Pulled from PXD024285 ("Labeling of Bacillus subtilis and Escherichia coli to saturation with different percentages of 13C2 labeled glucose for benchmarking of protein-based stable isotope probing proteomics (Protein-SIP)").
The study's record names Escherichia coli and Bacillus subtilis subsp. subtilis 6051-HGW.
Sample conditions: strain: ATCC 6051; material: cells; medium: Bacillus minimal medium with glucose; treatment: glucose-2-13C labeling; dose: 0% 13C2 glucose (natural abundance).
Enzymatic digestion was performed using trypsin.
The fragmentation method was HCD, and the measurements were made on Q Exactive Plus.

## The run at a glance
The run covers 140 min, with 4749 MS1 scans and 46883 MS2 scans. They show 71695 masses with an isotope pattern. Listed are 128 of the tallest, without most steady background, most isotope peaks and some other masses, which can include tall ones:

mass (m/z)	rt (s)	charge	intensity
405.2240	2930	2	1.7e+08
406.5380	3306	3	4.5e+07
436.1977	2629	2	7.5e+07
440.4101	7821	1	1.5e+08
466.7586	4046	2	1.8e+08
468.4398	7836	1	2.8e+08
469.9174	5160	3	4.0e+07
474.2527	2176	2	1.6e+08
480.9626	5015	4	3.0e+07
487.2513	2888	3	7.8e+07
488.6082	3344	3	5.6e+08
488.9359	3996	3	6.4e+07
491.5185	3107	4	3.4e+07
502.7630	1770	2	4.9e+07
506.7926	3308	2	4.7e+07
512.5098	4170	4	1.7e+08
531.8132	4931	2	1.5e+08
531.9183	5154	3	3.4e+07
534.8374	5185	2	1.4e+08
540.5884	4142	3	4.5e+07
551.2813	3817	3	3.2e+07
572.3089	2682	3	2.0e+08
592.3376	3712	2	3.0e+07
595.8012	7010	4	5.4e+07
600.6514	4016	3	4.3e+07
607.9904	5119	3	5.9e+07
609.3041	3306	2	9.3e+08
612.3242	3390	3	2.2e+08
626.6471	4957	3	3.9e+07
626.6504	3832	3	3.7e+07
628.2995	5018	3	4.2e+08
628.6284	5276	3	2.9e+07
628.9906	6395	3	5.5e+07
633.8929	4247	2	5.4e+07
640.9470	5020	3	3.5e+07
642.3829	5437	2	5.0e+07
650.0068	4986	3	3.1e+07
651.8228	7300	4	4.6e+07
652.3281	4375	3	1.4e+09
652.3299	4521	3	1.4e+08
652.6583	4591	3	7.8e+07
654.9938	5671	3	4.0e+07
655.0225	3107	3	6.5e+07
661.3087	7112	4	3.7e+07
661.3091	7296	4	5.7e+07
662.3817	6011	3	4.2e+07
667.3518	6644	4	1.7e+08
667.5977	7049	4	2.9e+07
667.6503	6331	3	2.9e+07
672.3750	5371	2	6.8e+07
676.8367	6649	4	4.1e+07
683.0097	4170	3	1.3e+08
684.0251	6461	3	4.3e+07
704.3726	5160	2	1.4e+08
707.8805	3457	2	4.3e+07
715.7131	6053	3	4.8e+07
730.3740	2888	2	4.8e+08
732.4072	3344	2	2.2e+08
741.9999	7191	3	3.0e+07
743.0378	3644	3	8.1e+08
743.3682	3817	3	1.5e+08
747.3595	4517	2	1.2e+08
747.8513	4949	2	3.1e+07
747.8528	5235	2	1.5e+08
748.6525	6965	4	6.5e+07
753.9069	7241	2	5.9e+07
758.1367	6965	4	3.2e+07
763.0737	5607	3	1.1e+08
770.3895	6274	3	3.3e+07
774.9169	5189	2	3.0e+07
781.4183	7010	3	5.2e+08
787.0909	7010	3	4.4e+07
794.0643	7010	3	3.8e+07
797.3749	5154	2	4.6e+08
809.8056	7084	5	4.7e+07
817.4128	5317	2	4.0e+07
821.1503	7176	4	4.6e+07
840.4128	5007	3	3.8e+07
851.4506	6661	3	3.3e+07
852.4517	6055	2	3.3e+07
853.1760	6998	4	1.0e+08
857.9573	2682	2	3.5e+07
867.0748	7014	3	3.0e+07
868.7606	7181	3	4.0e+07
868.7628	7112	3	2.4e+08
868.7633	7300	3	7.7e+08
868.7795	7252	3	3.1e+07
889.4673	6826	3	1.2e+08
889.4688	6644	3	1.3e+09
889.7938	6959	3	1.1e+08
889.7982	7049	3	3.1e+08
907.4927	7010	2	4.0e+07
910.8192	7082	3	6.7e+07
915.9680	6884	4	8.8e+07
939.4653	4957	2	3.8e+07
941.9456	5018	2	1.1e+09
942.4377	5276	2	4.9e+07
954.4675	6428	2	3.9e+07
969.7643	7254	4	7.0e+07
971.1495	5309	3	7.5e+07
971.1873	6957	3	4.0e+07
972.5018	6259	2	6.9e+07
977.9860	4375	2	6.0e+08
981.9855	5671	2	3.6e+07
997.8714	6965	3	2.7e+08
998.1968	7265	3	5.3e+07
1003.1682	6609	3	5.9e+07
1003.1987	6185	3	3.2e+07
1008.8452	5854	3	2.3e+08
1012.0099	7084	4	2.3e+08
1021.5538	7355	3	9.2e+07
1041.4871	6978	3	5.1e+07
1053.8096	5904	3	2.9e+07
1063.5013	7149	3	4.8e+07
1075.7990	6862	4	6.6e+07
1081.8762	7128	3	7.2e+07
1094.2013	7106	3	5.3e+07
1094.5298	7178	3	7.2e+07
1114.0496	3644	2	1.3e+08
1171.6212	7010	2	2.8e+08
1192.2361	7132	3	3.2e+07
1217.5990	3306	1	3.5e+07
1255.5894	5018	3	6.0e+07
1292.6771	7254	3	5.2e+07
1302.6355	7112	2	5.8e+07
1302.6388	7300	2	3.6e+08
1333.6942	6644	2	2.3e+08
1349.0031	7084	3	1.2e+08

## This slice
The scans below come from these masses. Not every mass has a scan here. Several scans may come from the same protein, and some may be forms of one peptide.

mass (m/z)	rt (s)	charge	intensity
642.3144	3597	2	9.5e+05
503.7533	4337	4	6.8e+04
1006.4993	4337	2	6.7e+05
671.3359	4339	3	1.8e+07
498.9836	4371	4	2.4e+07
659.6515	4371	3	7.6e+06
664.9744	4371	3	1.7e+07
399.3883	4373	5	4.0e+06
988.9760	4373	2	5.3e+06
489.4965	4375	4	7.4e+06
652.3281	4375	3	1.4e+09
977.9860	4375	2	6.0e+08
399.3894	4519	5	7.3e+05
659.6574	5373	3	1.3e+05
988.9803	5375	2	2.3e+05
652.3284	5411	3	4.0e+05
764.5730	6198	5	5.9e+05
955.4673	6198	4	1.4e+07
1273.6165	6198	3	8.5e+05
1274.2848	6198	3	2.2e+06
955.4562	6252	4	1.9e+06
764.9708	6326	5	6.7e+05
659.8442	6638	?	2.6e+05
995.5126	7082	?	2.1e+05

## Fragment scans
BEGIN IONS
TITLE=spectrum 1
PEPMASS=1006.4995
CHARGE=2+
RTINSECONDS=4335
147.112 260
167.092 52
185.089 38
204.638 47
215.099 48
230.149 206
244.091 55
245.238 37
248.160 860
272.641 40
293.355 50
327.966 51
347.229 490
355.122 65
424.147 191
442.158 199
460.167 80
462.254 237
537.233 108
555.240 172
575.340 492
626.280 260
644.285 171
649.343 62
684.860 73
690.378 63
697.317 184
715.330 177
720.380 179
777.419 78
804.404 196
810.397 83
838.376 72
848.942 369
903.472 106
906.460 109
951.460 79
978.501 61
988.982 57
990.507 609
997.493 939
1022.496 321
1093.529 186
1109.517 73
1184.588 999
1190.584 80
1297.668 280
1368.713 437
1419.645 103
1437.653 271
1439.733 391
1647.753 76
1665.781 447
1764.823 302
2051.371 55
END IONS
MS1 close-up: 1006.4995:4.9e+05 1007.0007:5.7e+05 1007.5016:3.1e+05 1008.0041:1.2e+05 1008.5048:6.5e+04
Peptide: EADGSIAALH(+57.02)SVNDLDVTK
Reliability: 90%
Interpreted peaks: 1184.588 (y10) | 997.493 (p-H2O(2+)) | 248.160 (y2) | 990.507 (y9) | 575.340 (y5) | 347.229 (y3) | 1665.781 (b16) | 1368.713 (y12) | 1439.733 (y13) | 848.942 (y16(2+)) | 1022.496 (b10) | 1764.823 (b17) | 1297.668 (y11) | 1437.653 (b14) | 626.280 (b7-H2O) | 147.112 (y1) | 462.254 (y4) | 230.149 (y2-H2O) | 442.158 (b5-H2O) | 804.404 (y7) | 697.317 (b8-H2O) | 720.380 (y13(2+)) | 715.330 (b8) | 555.240 (b6-H2O) | 644.285 (b7) | 906.460 (y17(2+)) | 903.472 (y8) | 1419.645 (b14-H2O) | 810.397 (b9-H2O) | 1190.584 (b12-H2O) | 460.167 (b5) | 1647.753 (b16-H2O) | 684.860 (y12(2+)) | 1109.517 (b11) | 355.122 (b4-H2O) | 690.378 (y6) | 649.343 (y11(2+)) | 244.091 (internal ADG)

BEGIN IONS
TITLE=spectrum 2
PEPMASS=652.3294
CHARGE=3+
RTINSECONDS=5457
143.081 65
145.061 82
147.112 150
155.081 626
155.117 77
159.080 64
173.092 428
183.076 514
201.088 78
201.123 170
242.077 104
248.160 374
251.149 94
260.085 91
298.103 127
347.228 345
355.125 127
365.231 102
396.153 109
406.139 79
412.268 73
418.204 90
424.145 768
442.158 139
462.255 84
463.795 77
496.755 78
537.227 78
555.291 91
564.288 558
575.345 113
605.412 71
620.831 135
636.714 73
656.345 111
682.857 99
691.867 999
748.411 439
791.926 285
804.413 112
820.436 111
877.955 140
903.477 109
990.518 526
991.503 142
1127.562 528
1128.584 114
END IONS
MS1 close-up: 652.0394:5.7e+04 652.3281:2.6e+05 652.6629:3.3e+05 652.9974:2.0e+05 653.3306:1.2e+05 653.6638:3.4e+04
Relative to scan 1, the neutral mass is about 57.02 Da lighter. Recurring here: scan 1's y1, y2, y3, y4, y5, y7, y8 and y9. Moved by the same mass, divided by the ion's charge: that scan's y10 to 1127.562, y11(2+) to 620.831, y12(2+) to 656.345, y13(2+) to 691.867, y16(2+) to 820.436.
Peptide: EADGSIAALHSVNDLDVTK
Reliability: 99%
Interpreted peaks: 691.867 (y13(2+)) | 564.288 (y10(2+)) | 1127.562 (y10) | 990.518 (y9) | 183.076 (b2-H2O) | 748.411 (y14(2+)) | 173.092 (a2) | 248.160 (y2) | 347.228 (y3) | 791.926 (y15(2+)) | 201.123 (internal SI) | 147.112 (y1) | 877.955 (y17(2+)) | 442.158 (b5-H2O) | 620.831 (y11(2+)) | 298.103 (b3-H2O) | 355.125 (b4-H2O) | 575.345 (y5) | 804.413 (y7) | 656.345 (y12(2+)) | 820.436 (y16(2+)) | 903.477 (y8) | 682.857 (y13-H2O(2+)) | 251.149 (internal LH) | 555.291 (y10-H2O(2+)) | 462.255 (y4) | 145.061 (internal GS) | 201.088 (b2) | 143.081 (internal AA)

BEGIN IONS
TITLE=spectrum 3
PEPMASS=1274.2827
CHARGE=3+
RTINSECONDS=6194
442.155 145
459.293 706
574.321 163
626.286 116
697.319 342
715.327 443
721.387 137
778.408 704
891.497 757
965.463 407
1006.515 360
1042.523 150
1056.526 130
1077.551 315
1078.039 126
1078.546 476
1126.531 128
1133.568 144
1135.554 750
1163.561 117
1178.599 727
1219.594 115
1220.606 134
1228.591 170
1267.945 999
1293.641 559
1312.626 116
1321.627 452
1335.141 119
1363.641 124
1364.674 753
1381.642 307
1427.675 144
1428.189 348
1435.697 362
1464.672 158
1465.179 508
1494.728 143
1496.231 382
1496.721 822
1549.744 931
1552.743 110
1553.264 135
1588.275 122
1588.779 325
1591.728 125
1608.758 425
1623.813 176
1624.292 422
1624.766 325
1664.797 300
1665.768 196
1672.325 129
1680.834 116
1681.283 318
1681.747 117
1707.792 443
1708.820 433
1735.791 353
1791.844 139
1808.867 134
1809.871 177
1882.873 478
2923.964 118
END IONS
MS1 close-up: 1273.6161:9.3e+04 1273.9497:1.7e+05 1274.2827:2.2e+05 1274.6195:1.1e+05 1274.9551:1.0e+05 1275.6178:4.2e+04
Peptide: EADGSIAALHSVNDLDVTKFADNAADTADIGFDAQLK picked at isotope +2
Reliability: 70%
Could also be: EADGSIAALHSVN(+0.98)DLDVTKFADNAADTADIGFDAQLK picked at isotope +1, probability 25%
A deamidated peptide is hard to tell from a heavier isotope of the unmodified one.
Interpreted peaks, assuming the first: 1267.945 (p-NH3(3+)) | 1549.744 (y15) | 1496.721 (y28(2+)+i) | 891.497 (y8) | 1364.674 (y13) | 1135.554 (b22(2+)) | 1178.599 (y11) | 459.293 (y4) | 778.408 (y7) | 1293.641 (y12) | 1465.179 (b29(2+)+i) | 1882.873 (y18) | 1078.546 (b21(2+)+i) | 715.327 (b8) | 1707.792 (b17) | 1608.758 (b16) | 965.463 (b10) | 1496.231 (y28(2+)) | 1435.697 (y14) | 1006.515 (y9) | 1735.791 (y17) | 1428.189 (y27(2+)+i) | 697.319 (b8-H2O) | 1588.779 (y30(2+)+i) | 1077.551 (y10) | 1664.797 (y16) | 1809.871 (y35(2+)) | 1623.813 (y31(2+)) | 574.321 (y5) | 1464.672 (b29(2+)) | 1042.523 (b20(2+)) | 442.155 (b5-H2O) | 1427.675 (y27(2+)) | 1133.568 (b12-H2O) | 1791.844 (b18-NH3) | 721.387 (y6) | 1808.867 (b18) | 1056.526 (y20(2+)) | 1126.531 (b22-H2O(2+)) | 1078.039 (b21(2+)) | 1591.728 (b16-NH3) | 1588.275 (y30(2+)) | 1163.561 (y22(2+)) | 1312.626 (b26-NH3(2+)) | 626.286 (b7-H2O) | 1219.594 (b24-NH3(2+)) | 1552.743 (y29(2+))

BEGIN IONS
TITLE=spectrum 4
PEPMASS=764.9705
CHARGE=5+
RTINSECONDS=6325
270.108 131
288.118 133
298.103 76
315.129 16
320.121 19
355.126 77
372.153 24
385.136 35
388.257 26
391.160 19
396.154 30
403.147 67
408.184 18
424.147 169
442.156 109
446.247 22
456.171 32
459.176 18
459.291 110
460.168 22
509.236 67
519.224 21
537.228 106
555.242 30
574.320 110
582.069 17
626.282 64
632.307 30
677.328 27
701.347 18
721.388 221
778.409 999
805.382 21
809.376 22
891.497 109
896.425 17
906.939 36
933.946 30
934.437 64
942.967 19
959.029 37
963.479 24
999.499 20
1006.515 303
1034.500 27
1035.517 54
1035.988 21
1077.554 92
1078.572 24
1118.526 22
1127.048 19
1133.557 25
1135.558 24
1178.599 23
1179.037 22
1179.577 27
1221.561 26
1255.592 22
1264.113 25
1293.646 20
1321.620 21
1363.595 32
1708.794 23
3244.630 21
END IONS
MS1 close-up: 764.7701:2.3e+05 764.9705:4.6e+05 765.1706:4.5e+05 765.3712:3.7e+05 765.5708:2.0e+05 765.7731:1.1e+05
Peptide: EADGSIAALHSVN(+0.98)DLDVTKFADNAADTADIGFDAQLK picked at isotope +1
Reliability: 60%
Could also be: EADGSIAALHSVNDLDVTKFADN(+0.98)AADTADIGFDAQLK picked at isotope +1, probability 30%
Interpreted peaks, assuming the first: 778.409 (y7) | 1006.515 (y9) | 721.388 (y6) | 288.118 (a3) | 459.291 (y4) | 574.320 (y5) | 891.497 (y8) | 442.156 (b5-H2O) | 1077.554 (y10) | 355.126 (b4-H2O) | 298.103 (b3-H2O) | 403.147 (internal DTAD) | 626.282 (b7-H2O) | 1363.595 (b14-H2O) | 555.242 (b6-H2O) | 1034.500 (b11-H2O) | 388.257 (y3) | 1133.557 (b12-H2O) | 1264.113 (b25(2+)) | 372.153 (internal ADNA) | 1708.794 (b17) | 1178.599 (y11) | 446.247 (y8(2+)) | 1255.592 (b25-NH3(2+)) | 460.168 (b5) | 805.382 (b16(2+)) | 1321.620 (b26(2+)) | 1293.646 (y12) | 1127.048 (b22-H2O(2+)) | 391.160 (internal GFDA) | 459.176 (internal N(+0.98)DLD) | 896.425 (b18-H2O(2+)) | 315.129 (internal DAQ)

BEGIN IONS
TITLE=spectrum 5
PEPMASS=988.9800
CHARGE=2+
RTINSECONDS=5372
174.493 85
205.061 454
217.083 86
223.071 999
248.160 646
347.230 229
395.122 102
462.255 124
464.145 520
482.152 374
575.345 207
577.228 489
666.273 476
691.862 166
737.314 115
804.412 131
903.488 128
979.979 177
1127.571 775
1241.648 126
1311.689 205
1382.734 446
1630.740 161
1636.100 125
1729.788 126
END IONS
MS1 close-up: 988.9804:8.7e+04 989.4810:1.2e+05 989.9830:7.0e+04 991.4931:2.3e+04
Against scan 2, this peptide measures about 21.98 Da heavier. Shared peaks include scan 2's y2, y3, y4, y5, y7, y8, y10 and y13(2+). Moved by the same mass: scan 2's b2 to 223.071.
Peptide: EADGSIAALHSVNDLDVTK with a sodium ion in place of a proton (+21.982 Da) (unlocalised)
Reliability: 90%
Interpreted peaks: 223.071 (b2) | 1127.571 (y10) | 248.160 (y2) | 464.145 (b5-H2O) | 577.228 (b6-H2O) | 666.273 (b7) | 205.061 (b2-H2O) | 1382.734 (y13) | 482.152 (b5) | 347.230 (y3) | 575.345 (y5) | 1311.689 (y12) | 979.979 (p-H2O(2+)) | 691.862 (y13(2+)) | 1630.740 (b16) | 804.412 (y7) | 903.488 (y8) | 1729.788 (b17) | 462.255 (y4) | 737.314 (b8) | 395.122 (b4)

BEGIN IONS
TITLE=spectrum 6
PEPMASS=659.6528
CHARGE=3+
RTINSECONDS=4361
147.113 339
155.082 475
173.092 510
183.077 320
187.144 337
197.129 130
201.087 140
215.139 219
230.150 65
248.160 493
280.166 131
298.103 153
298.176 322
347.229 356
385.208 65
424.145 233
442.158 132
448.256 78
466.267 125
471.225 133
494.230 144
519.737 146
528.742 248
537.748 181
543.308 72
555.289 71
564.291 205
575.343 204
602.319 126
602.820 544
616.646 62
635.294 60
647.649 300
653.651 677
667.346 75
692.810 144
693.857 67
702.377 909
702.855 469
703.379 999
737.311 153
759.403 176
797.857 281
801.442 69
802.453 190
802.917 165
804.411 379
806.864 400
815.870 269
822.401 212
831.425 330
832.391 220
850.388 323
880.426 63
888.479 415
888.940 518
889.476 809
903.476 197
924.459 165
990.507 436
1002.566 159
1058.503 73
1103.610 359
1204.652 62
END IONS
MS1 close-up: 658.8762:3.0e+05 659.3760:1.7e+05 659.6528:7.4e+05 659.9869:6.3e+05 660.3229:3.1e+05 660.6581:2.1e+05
Peptide: no confident match

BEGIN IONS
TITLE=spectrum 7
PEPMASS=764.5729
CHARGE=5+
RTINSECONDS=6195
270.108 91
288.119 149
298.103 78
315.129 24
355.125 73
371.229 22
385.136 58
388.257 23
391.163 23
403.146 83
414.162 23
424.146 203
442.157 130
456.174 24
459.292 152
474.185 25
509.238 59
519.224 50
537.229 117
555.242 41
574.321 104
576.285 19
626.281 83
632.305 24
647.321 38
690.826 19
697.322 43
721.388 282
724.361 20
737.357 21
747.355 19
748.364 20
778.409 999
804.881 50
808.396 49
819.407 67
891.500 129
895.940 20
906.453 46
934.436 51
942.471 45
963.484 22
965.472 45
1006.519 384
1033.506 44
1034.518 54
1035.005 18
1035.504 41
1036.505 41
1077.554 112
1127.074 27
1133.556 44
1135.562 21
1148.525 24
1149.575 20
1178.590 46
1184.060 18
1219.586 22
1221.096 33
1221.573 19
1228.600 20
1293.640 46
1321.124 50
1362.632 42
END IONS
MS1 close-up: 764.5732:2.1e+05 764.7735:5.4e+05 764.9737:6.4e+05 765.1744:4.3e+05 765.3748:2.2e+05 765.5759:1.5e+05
Peptide: EADGSIAALHSVNDLDVTKFADNAADTADIGFDAQLK
Reliability: 99%
Interpreted peaks: 778.409 (y7) | 1006.519 (y9) | 721.388 (y6) | 459.292 (y4) | 288.119 (a3) | 442.157 (b5-H2O) | 891.500 (y8) | 1077.554 (y10) | 574.321 (y5) | 403.146 (internal DTAD) | 626.281 (b7-H2O) | 298.103 (b3-H2O) | 355.125 (b4-H2O) | 804.881 (b16(2+)) | 1321.124 (b26(2+)) | 1293.640 (y12) | 1178.590 (y11) | 965.472 (b10) | 1033.506 (b31(3+)) | 1133.556 (b12-H2O) | 697.322 (b8-H2O) | 1362.632 (b14-H2O) | 555.242 (b6-H2O) | 1035.504 (y29(3+)) | 647.321 (y12(2+)) | 315.129 (internal DAQ) | 388.257 (y3) | 391.163 (internal GFDA) | 1219.586 (b24-NH3(2+)) | 371.229 (y3-NH3) | 1135.562 (b22(2+)) | 895.940 (b18-H2O(2+)) | 1149.575 (y33(3+)) | 690.826 (b14(2+)) | 747.355 (b15(2+)) | 576.285 (b12(2+)) | 1184.060 (b23-NH3(2+))

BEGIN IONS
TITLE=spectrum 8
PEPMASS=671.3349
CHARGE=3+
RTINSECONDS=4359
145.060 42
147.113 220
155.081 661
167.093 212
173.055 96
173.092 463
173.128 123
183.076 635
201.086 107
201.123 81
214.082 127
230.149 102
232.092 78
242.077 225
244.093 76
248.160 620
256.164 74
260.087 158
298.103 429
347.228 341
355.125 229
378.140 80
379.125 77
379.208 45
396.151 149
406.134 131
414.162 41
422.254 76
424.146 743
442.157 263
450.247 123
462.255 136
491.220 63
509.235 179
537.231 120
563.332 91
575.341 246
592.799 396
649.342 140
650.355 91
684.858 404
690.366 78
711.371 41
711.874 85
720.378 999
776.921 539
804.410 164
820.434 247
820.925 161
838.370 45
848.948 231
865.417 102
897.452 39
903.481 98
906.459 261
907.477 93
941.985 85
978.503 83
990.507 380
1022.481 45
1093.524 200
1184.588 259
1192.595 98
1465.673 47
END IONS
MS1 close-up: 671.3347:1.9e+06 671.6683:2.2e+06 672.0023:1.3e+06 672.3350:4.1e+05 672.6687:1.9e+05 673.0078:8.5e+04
The same neutral mass as scan 1, in a different charge state and at about the same time. Shared peaks include scan 1's y8, y9, y10, y11(2+), y12(2+), y13(2+), y16(2+) and y17(2+).
Peptide: EADGSIAALH(+57.02)SVNDLDVTK
Reliability: 90%
Interpreted peaks: 720.378 (y13(2+)) | 183.076 (b2-H2O) | 248.160 (y2) | 776.921 (y14(2+)) | 173.092 (a2) | 298.103 (b3-H2O) | 684.858 (y12(2+)) | 592.799 (y10(2+)) | 990.507 (y9) | 347.228 (y3) | 442.157 (b5-H2O) | 906.459 (y17(2+)) | 1184.588 (y10) | 820.434 (y15(2+)) | 575.341 (y5) | 848.948 (y16(2+)) | 355.125 (b4-H2O) | 242.077 (internal DGS-H2O) | 147.113 (y1) | 804.410 (y7) | 260.087 (internal DGS) | 649.342 (y11(2+)) | 462.255 (y4) | 450.247 (internal AALH(+57.02)) | 173.128 (internal SI-CO) | 201.086 (b2) | 230.149 (y2-H2O) | 903.481 (y8) | 173.055 (internal DG) | 941.985 (y18(2+)) | 201.123 (internal SI) | 690.366 (y6) | 244.093 (internal ADG) | 256.164 (internal IAA) | 1022.481 (b10) | 379.208 (internal ALH(+57.02)) | 145.060 (internal GS) | 711.371 (y13-H2O(2+)) | 897.452 (y17-H2O(2+))

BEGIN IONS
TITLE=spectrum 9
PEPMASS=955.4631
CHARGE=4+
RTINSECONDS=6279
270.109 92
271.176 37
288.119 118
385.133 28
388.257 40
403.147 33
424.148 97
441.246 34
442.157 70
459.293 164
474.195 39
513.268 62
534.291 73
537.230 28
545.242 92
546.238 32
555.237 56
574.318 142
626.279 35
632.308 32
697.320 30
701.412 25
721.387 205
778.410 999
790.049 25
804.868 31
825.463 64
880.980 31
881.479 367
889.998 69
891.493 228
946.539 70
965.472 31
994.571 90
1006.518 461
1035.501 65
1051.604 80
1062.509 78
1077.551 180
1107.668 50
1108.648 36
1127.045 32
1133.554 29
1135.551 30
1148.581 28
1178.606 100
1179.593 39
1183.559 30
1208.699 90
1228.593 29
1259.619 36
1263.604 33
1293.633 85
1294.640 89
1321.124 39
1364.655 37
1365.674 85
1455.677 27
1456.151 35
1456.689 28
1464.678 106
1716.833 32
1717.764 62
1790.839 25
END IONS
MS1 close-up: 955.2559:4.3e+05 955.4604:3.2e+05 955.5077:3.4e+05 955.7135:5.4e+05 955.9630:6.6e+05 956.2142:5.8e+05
Same neutral mass as scan 7, in a different charge state. Recurring here: that scan's y6, y7, y8, y9, y10, y11, y12 and y29(3+).
Peptide: EADGSIAALHSVNDLDVTKFADNAADTADIGFDAQLK
Reliability: 90%
Interpreted peaks: 778.410 (y7) | 1006.518 (y9) | 891.493 (y8) | 721.387 (y6) | 1077.551 (y10) | 459.293 (y4) | 574.318 (y5) | 288.119 (a3) | 1464.678 (b29(2+)) | 1178.606 (y11) | 1294.640 (y12+i) | 1293.633 (y12) | 442.157 (b5-H2O) | 1035.501 (y29(3+)) | 555.237 (b6-H2O) | 388.257 (y3) | 1321.124 (b26(2+)) | 1364.655 (y13) | 626.279 (b7-H2O) | 1456.151 (b29-NH3(2+)) | 403.147 (internal DTAD) | 1263.604 (b25(2+)) | 1127.045 (b22-NH3(2+)) | 965.472 (b10) | 804.868 (b16(2+)) | 1135.551 (b22(2+)) | 697.320 (b8-H2O) | 1183.559 (b23-H2O(2+)) | 1133.554 (b12-H2O) | 1455.677 (b29-H2O(2+)) | 1790.839 (b18-H2O)

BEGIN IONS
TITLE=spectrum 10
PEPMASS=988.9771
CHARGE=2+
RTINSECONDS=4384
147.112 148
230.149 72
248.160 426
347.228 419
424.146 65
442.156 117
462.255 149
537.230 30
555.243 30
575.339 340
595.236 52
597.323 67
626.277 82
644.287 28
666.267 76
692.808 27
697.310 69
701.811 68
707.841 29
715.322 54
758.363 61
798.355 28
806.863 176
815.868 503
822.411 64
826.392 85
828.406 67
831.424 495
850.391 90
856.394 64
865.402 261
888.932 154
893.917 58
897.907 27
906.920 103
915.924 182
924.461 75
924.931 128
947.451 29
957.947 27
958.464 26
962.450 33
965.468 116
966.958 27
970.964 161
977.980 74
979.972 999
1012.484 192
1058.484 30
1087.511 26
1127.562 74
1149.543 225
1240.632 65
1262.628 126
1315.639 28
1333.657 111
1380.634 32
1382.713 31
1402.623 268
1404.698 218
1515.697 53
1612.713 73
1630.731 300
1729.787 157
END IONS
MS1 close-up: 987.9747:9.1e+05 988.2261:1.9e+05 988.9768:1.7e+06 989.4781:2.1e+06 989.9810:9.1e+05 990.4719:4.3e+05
The same precursor as scan 5, but 16 min earlier. A modification may sit on another residue here, which would move the fragments between the two sites. The peaks in common include scan 5's b16, b17, y2, y3, y4 and y5.
Peptide: EADGSIAALHSVNDLDVTK plus a sodium ion in place of a proton (+21.982 Da), site not determined
Reliability: 90%
Interpreted peaks: 979.972 (p-H2O(2+)) | 815.868 (b16(2+)) | 831.424 (y16(2+)) | 248.160 (y2) | 347.228 (y3) | 575.339 (y5) | 1630.731 (b16) | 1402.623 (b14) | 865.402 (b17(2+)) | 1149.543 (y10) | 1404.698 (y13) | 1012.484 (y9) | 915.924 (b18(2+)) | 806.863 (b16-H2O(2+)) | 1729.787 (b17) | 888.932 (y17(2+)) | 462.255 (y4) | 147.112 (y1) | 1262.628 (y11) | 442.156 (b5-H2O) | 965.468 (b10) | 1333.657 (y12) | 906.920 (b18-H2O(2+)) | 826.392 (y7) | 626.277 (b7-H2O) | 924.461 (y18(2+)) | 1612.713 (b16-H2O) | 230.149 (y2-H2O) | 697.310 (b8-H2O) | 701.811 (b14(2+)) | 828.406 (b9) | 822.411 (y16-H2O(2+)) | 856.394 (b17-H2O(2+)) | 758.363 (b15(2+)) | 715.322 (b8) | 1515.697 (b15) | 555.243 (b6-H2O) | 947.451 (b10-H2O) | 644.287 (b7) | 692.808 (b14-H2O(2+))

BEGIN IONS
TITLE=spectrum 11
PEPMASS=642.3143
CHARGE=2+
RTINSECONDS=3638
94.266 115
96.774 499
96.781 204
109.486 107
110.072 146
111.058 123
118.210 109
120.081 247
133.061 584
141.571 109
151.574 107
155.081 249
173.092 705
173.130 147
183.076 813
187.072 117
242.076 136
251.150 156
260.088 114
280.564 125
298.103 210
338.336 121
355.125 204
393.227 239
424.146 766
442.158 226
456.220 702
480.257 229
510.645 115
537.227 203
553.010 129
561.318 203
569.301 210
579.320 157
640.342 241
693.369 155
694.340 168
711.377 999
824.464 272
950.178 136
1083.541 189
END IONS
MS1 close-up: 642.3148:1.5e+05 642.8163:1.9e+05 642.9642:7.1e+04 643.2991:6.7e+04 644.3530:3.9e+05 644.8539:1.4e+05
Relative to scan 1, this peptide measures about 728.37 Da lighter. Moved by the same mass: scan 1's y10 to 456.220 (y4 here), y11 to 569.301 (y5 here), y12 to 640.342 (y6 here), y13 to 711.377 (y7 here).
Peptide: EADGSIAALHSVN
Reliability: 99%
Interpreted peaks: 711.377 (y7) | 183.076 (b2-H2O) | 173.092 (a2) | 456.220 (y4) | 133.061 (y1) | 824.464 (y8) | 640.342 (y6) | 393.227 (internal AALH) | 442.158 (b5-H2O) | 298.103 (b3-H2O) | 569.301 (y5) | 355.125 (b4-H2O) | 1083.541 (y11) | 251.150 (internal LH) | 693.369 (y7-H2O) | 110.072 (H immonium) | 242.076 (internal DGS-H2O) | 187.072 (internal AD) | 260.088 (internal DGS)

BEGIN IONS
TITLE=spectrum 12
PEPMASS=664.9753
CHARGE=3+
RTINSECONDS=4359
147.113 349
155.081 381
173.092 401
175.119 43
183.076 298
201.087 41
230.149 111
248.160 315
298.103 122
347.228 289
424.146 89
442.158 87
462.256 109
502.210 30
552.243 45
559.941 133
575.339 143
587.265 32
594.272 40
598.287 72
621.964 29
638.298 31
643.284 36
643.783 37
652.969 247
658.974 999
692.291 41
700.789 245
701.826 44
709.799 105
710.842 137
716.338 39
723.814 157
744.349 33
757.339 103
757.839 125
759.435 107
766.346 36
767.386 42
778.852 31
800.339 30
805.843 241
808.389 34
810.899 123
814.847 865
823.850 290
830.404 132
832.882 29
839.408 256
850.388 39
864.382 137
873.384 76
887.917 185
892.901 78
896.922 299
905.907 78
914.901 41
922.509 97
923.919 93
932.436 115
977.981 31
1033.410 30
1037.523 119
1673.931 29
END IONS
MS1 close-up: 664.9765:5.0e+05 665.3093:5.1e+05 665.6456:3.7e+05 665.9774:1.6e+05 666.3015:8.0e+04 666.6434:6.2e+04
Against scan 8, this peptide measures about 19.08 Da lighter. Shared peaks include that scan's b2, y1, y2, y3, y4 and y5. Shifted by that mass, divided by the ion's charge: that scan's y13(2+) to 710.842, y14(2+) to 767.386, y15(2+) to 810.899, y16(2+) to 839.408, y17(2+) to 896.922.
Peptide: EADGSIAALHSVNDLDVTK with a calcium ion in place of two protons (+37.947 Da); the site is not settled
Reliability: 90%
Interpreted peaks: 658.974 (p-H2O(3+)) | 814.847 (b16-H2O(2+)) | 173.092 (a2) | 147.113 (y1) | 248.160 (y2) | 896.922 (y17(2+)) | 183.076 (b2-H2O) | 823.850 (b16(2+)) | 347.228 (y3) | 839.408 (y16(2+)) | 700.789 (b14-H2O(2+)) | 887.917 (y17-H2O(2+)) | 575.339 (y5) | 710.842 (y13(2+)) | 864.382 (b17-H2O(2+)) | 559.941 (y16(3+)) | 830.404 (y16-H2O(2+)) | 757.839 (b15-H2O(2+)+i) | 810.899 (y15(2+)) | 298.103 (b3-H2O) | 932.436 (y18(2+)) | 230.149 (y2-H2O) | 462.256 (y4) | 709.799 (b14(2+)) | 757.339 (b15-H2O(2+)) | 923.919 (b18(2+)) | 442.158 (b5-H2O) | 873.384 (b17(2+)) | 598.287 (y17(3+)) | 767.386 (y14(2+)) | 201.087 (b2) | 914.901 (b18-H2O(2+)) | 766.346 (b15(2+)) | 621.964 (y18(3+))

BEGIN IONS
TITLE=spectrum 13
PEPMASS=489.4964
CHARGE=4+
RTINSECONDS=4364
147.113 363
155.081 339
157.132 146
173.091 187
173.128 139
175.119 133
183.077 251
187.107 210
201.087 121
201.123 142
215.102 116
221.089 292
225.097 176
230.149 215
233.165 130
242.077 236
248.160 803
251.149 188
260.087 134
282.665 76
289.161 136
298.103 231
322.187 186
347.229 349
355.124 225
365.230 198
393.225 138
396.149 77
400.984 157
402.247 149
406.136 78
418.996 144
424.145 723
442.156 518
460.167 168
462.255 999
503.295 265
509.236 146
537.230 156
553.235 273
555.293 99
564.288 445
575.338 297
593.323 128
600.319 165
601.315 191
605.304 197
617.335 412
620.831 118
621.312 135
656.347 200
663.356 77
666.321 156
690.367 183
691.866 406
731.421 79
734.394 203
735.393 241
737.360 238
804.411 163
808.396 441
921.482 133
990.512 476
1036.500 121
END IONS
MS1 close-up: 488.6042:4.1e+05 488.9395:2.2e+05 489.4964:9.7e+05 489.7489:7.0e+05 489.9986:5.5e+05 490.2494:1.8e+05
Same neutral mass as scan 2, in a different charge state, but 18 min earlier. The peaks in common include that scan's y4, y5, y7, y9, y10(2+), y11(2+), y12(2+) and y13(2+).
Peptide: EADGSIAALHSVNDLDVTK
Reliability: 99%
Interpreted peaks: 462.255 (y4) | 248.160 (y2) | 442.156 (b5-H2O) | 990.512 (y9) | 564.288 (y10(2+)) | 691.866 (y13(2+)) | 147.113 (y1) | 347.229 (y3) | 575.338 (y5) | 183.077 (b2-H2O) | 242.077 (internal DGS-H2O) | 298.103 (b3-H2O) | 355.124 (b4-H2O) | 230.149 (y2-H2O) | 187.107 (internal SV) | 656.347 (y12(2+)) | 251.149 (internal LH) | 173.091 (a2) | 322.187 (internal ALH) | 690.367 (y6) | 225.097 (internal HS) | 460.167 (b5) | 804.411 (y7) | 201.123 (internal SI) | 173.128 (internal SI-CO) | 393.225 (internal AALH) | 260.087 (internal DGS) | 201.087 (b2) | 620.831 (y11(2+)) | 215.102 (internal DV)

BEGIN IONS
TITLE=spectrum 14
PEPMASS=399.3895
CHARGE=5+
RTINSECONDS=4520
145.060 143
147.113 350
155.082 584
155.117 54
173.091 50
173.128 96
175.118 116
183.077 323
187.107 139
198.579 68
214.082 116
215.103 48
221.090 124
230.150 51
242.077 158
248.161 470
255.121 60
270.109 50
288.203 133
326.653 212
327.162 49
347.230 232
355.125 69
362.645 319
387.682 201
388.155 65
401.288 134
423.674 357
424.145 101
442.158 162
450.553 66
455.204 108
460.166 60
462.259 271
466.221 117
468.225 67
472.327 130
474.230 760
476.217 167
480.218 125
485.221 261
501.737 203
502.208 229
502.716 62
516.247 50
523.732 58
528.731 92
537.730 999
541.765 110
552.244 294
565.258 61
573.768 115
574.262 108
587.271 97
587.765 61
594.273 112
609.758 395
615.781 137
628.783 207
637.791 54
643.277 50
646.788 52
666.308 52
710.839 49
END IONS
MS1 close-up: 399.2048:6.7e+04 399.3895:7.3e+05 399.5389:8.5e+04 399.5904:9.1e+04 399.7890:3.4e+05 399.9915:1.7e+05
Peptide: EADGSIAALHSVNDLDVTK, carrying a calcium ion in place of two protons (+37.947 Da) at an undetermined site
Reliability: 40%
Could also be: other, probability 60%
Interpreted peaks: 474.230 (y13(3+)) | 248.161 (y2) | 147.113 (y1) | 183.077 (b2-H2O) | 462.259 (y4) | 347.230 (y3) | 442.158 (b5-H2O) | 574.262 (y10-H2O(2+)) | 355.125 (b4-H2O) | 450.553 (y12(3+)) | 460.166 (b5) | 666.308 (y12-H2O(2+)) | 230.150 (y2-H2O) | 173.091 (a2) | 710.839 (y13(2+))

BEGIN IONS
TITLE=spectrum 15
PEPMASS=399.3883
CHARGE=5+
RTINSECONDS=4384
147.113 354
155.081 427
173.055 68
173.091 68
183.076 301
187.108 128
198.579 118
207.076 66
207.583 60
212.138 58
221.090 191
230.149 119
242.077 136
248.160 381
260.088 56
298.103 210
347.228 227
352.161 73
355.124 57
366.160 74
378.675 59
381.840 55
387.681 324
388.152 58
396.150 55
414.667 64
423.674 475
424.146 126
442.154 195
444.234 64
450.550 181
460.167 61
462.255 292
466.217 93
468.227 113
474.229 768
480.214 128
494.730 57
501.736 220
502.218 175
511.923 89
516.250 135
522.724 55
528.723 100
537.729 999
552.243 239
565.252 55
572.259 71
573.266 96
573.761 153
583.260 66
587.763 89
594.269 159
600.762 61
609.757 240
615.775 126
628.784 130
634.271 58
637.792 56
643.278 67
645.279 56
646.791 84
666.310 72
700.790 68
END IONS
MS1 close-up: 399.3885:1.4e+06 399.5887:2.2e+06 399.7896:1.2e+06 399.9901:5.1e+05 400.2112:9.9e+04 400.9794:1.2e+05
Peptide: EADGSIAALHSVNDLDVTK with a calcium ion in place of two protons (+37.947 Da); the site is not settled
Reliability: 40%
Could also be: other, probability 60%
Interpreted peaks: 474.229 (y13(3+)) | 248.160 (y2) | 147.113 (y1) | 183.076 (b2-H2O) | 462.255 (y4) | 347.228 (y3) | 298.103 (b3-H2O) | 442.154 (b5-H2O) | 450.550 (y12(3+)) | 242.077 (internal DGS-H2O) | 230.149 (y2-H2O) | 511.923 (y14(3+)) | 666.310 (y12-H2O(2+)) | 700.790 (b14-H2O(2+)) | 173.091 (a2) | 583.260 (y10(2+)) | 460.167 (b5) | 355.124 (b4-H2O) | 260.088 (internal DGS)

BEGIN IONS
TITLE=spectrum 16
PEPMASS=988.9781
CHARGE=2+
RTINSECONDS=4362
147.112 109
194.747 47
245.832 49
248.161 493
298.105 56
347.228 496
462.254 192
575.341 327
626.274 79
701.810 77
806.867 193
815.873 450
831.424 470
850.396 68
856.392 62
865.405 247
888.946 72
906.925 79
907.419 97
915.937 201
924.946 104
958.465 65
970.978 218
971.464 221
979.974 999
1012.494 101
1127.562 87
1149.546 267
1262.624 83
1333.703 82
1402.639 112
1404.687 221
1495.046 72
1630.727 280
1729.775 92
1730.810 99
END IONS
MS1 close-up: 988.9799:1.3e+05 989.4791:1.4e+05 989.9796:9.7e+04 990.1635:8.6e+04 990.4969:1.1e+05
The same precursor as scan 10 and at about the same time. Shared peaks include that scan's y4, y5, y9, y10, y11, y13, y16(2+) and y17(2+).
Peptide: EADGSIAALHSVNDLDVTK with a sodium ion in place of a proton (+21.982 Da); the site is not settled
Reliability: 90%
Interpreted peaks: 979.974 (p-H2O(2+)) | 347.228 (y3) | 248.161 (y2) | 831.424 (y16(2+)) | 815.873 (b16(2+)) | 575.341 (y5) | 1630.727 (b16) | 1149.546 (y10) | 865.405 (b17(2+)) | 1404.687 (y13) | 915.937 (b18(2+)) | 806.867 (b16-H2O(2+)) | 462.254 (y4) | 1402.639 (b14) | 147.112 (y1) | 1012.494 (y9) | 907.419 (b18-NH3(2+)) | 1729.775 (b17) | 1262.624 (y11) | 626.274 (b7-H2O) | 906.925 (b18-H2O(2+)) | 701.810 (b14(2+)) | 888.946 (y17(2+)) | 856.392 (b17-H2O(2+)) | 298.105 (b3-H2O)

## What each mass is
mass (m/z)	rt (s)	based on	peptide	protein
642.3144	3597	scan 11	EADGSIAALHSVN	hag
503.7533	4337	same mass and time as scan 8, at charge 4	EADGSIAALH(+57.02)SVNDLDVTK	hag
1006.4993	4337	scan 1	EADGSIAALH(+57.02)SVNDLDVTK	hag
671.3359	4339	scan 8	EADGSIAALH(+57.02)SVNDLDVTK	hag
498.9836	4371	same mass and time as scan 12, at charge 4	EADGSIAALHSVNDLDVTK with a calcium ion in place of two protons (+37.947 Da); the site is not settled	hag
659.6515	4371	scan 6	unassigned	-
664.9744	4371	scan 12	EADGSIAALHSVNDLDVTK, carrying a calcium ion in place of two protons (+37.947 Da) at an undetermined site	hag
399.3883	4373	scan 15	EADGSIAALHSVNDLDVTK with a calcium ion in place of two protons (+37.947 Da); the site is not settled (only a guess)	hag, if the peptide is right
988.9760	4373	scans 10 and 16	EADGSIAALHSVNDLDVTK plus a sodium ion in place of a proton (+21.982 Da), site not determined	hag
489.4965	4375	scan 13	EADGSIAALHSVNDLDVTK	hag
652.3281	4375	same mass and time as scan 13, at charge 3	EADGSIAALHSVNDLDVTK	hag
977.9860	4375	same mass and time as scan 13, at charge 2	EADGSIAALHSVNDLDVTK	hag
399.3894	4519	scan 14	EADGSIAALHSVNDLDVTK, carrying a calcium ion in place of two protons (+37.947 Da) at an undetermined site (only a guess)	hag, if the peptide is right
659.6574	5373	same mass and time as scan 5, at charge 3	EADGSIAALHSVNDLDVTK with a sodium ion in place of a proton (+21.982 Da) (unlocalised)	hag
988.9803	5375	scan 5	EADGSIAALHSVNDLDVTK + a sodium ion in place of a proton (+21.982 Da) (site open)	hag
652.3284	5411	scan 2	EADGSIAALHSVNDLDVTK	hag
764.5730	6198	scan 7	EADGSIAALHSVNDLDVTKFADNAADTADIGFDAQLK	hag
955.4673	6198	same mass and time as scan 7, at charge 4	EADGSIAALHSVNDLDVTKFADNAADTADIGFDAQLK	hag
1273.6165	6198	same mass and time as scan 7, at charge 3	EADGSIAALHSVNDLDVTKFADNAADTADIGFDAQLK	hag
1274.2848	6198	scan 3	EADGSIAALHSVNDLDVTKFADNAADTADIGFDAQLK picked at isotope +2 (uncertain)	hag
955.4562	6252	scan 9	EADGSIAALHSVNDLDVTKFADNAADTADIGFDAQLK	hag
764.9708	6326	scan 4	EADGSIAALHSVN(+0.98)DLDVTKFADNAADTADIGFDAQLK picked at isotope +1 (uncertain)	hag
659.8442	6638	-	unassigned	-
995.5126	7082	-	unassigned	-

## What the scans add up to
- Scans 1, 2, 3, 4, 5, 7, 8, 9, 10, 11, 12, 13 and 16: 3 peptides of Flagellin (hag, P02968). These scans cover residues 183-219 of its 304 residues. Scans 14 and 15 may belong here too.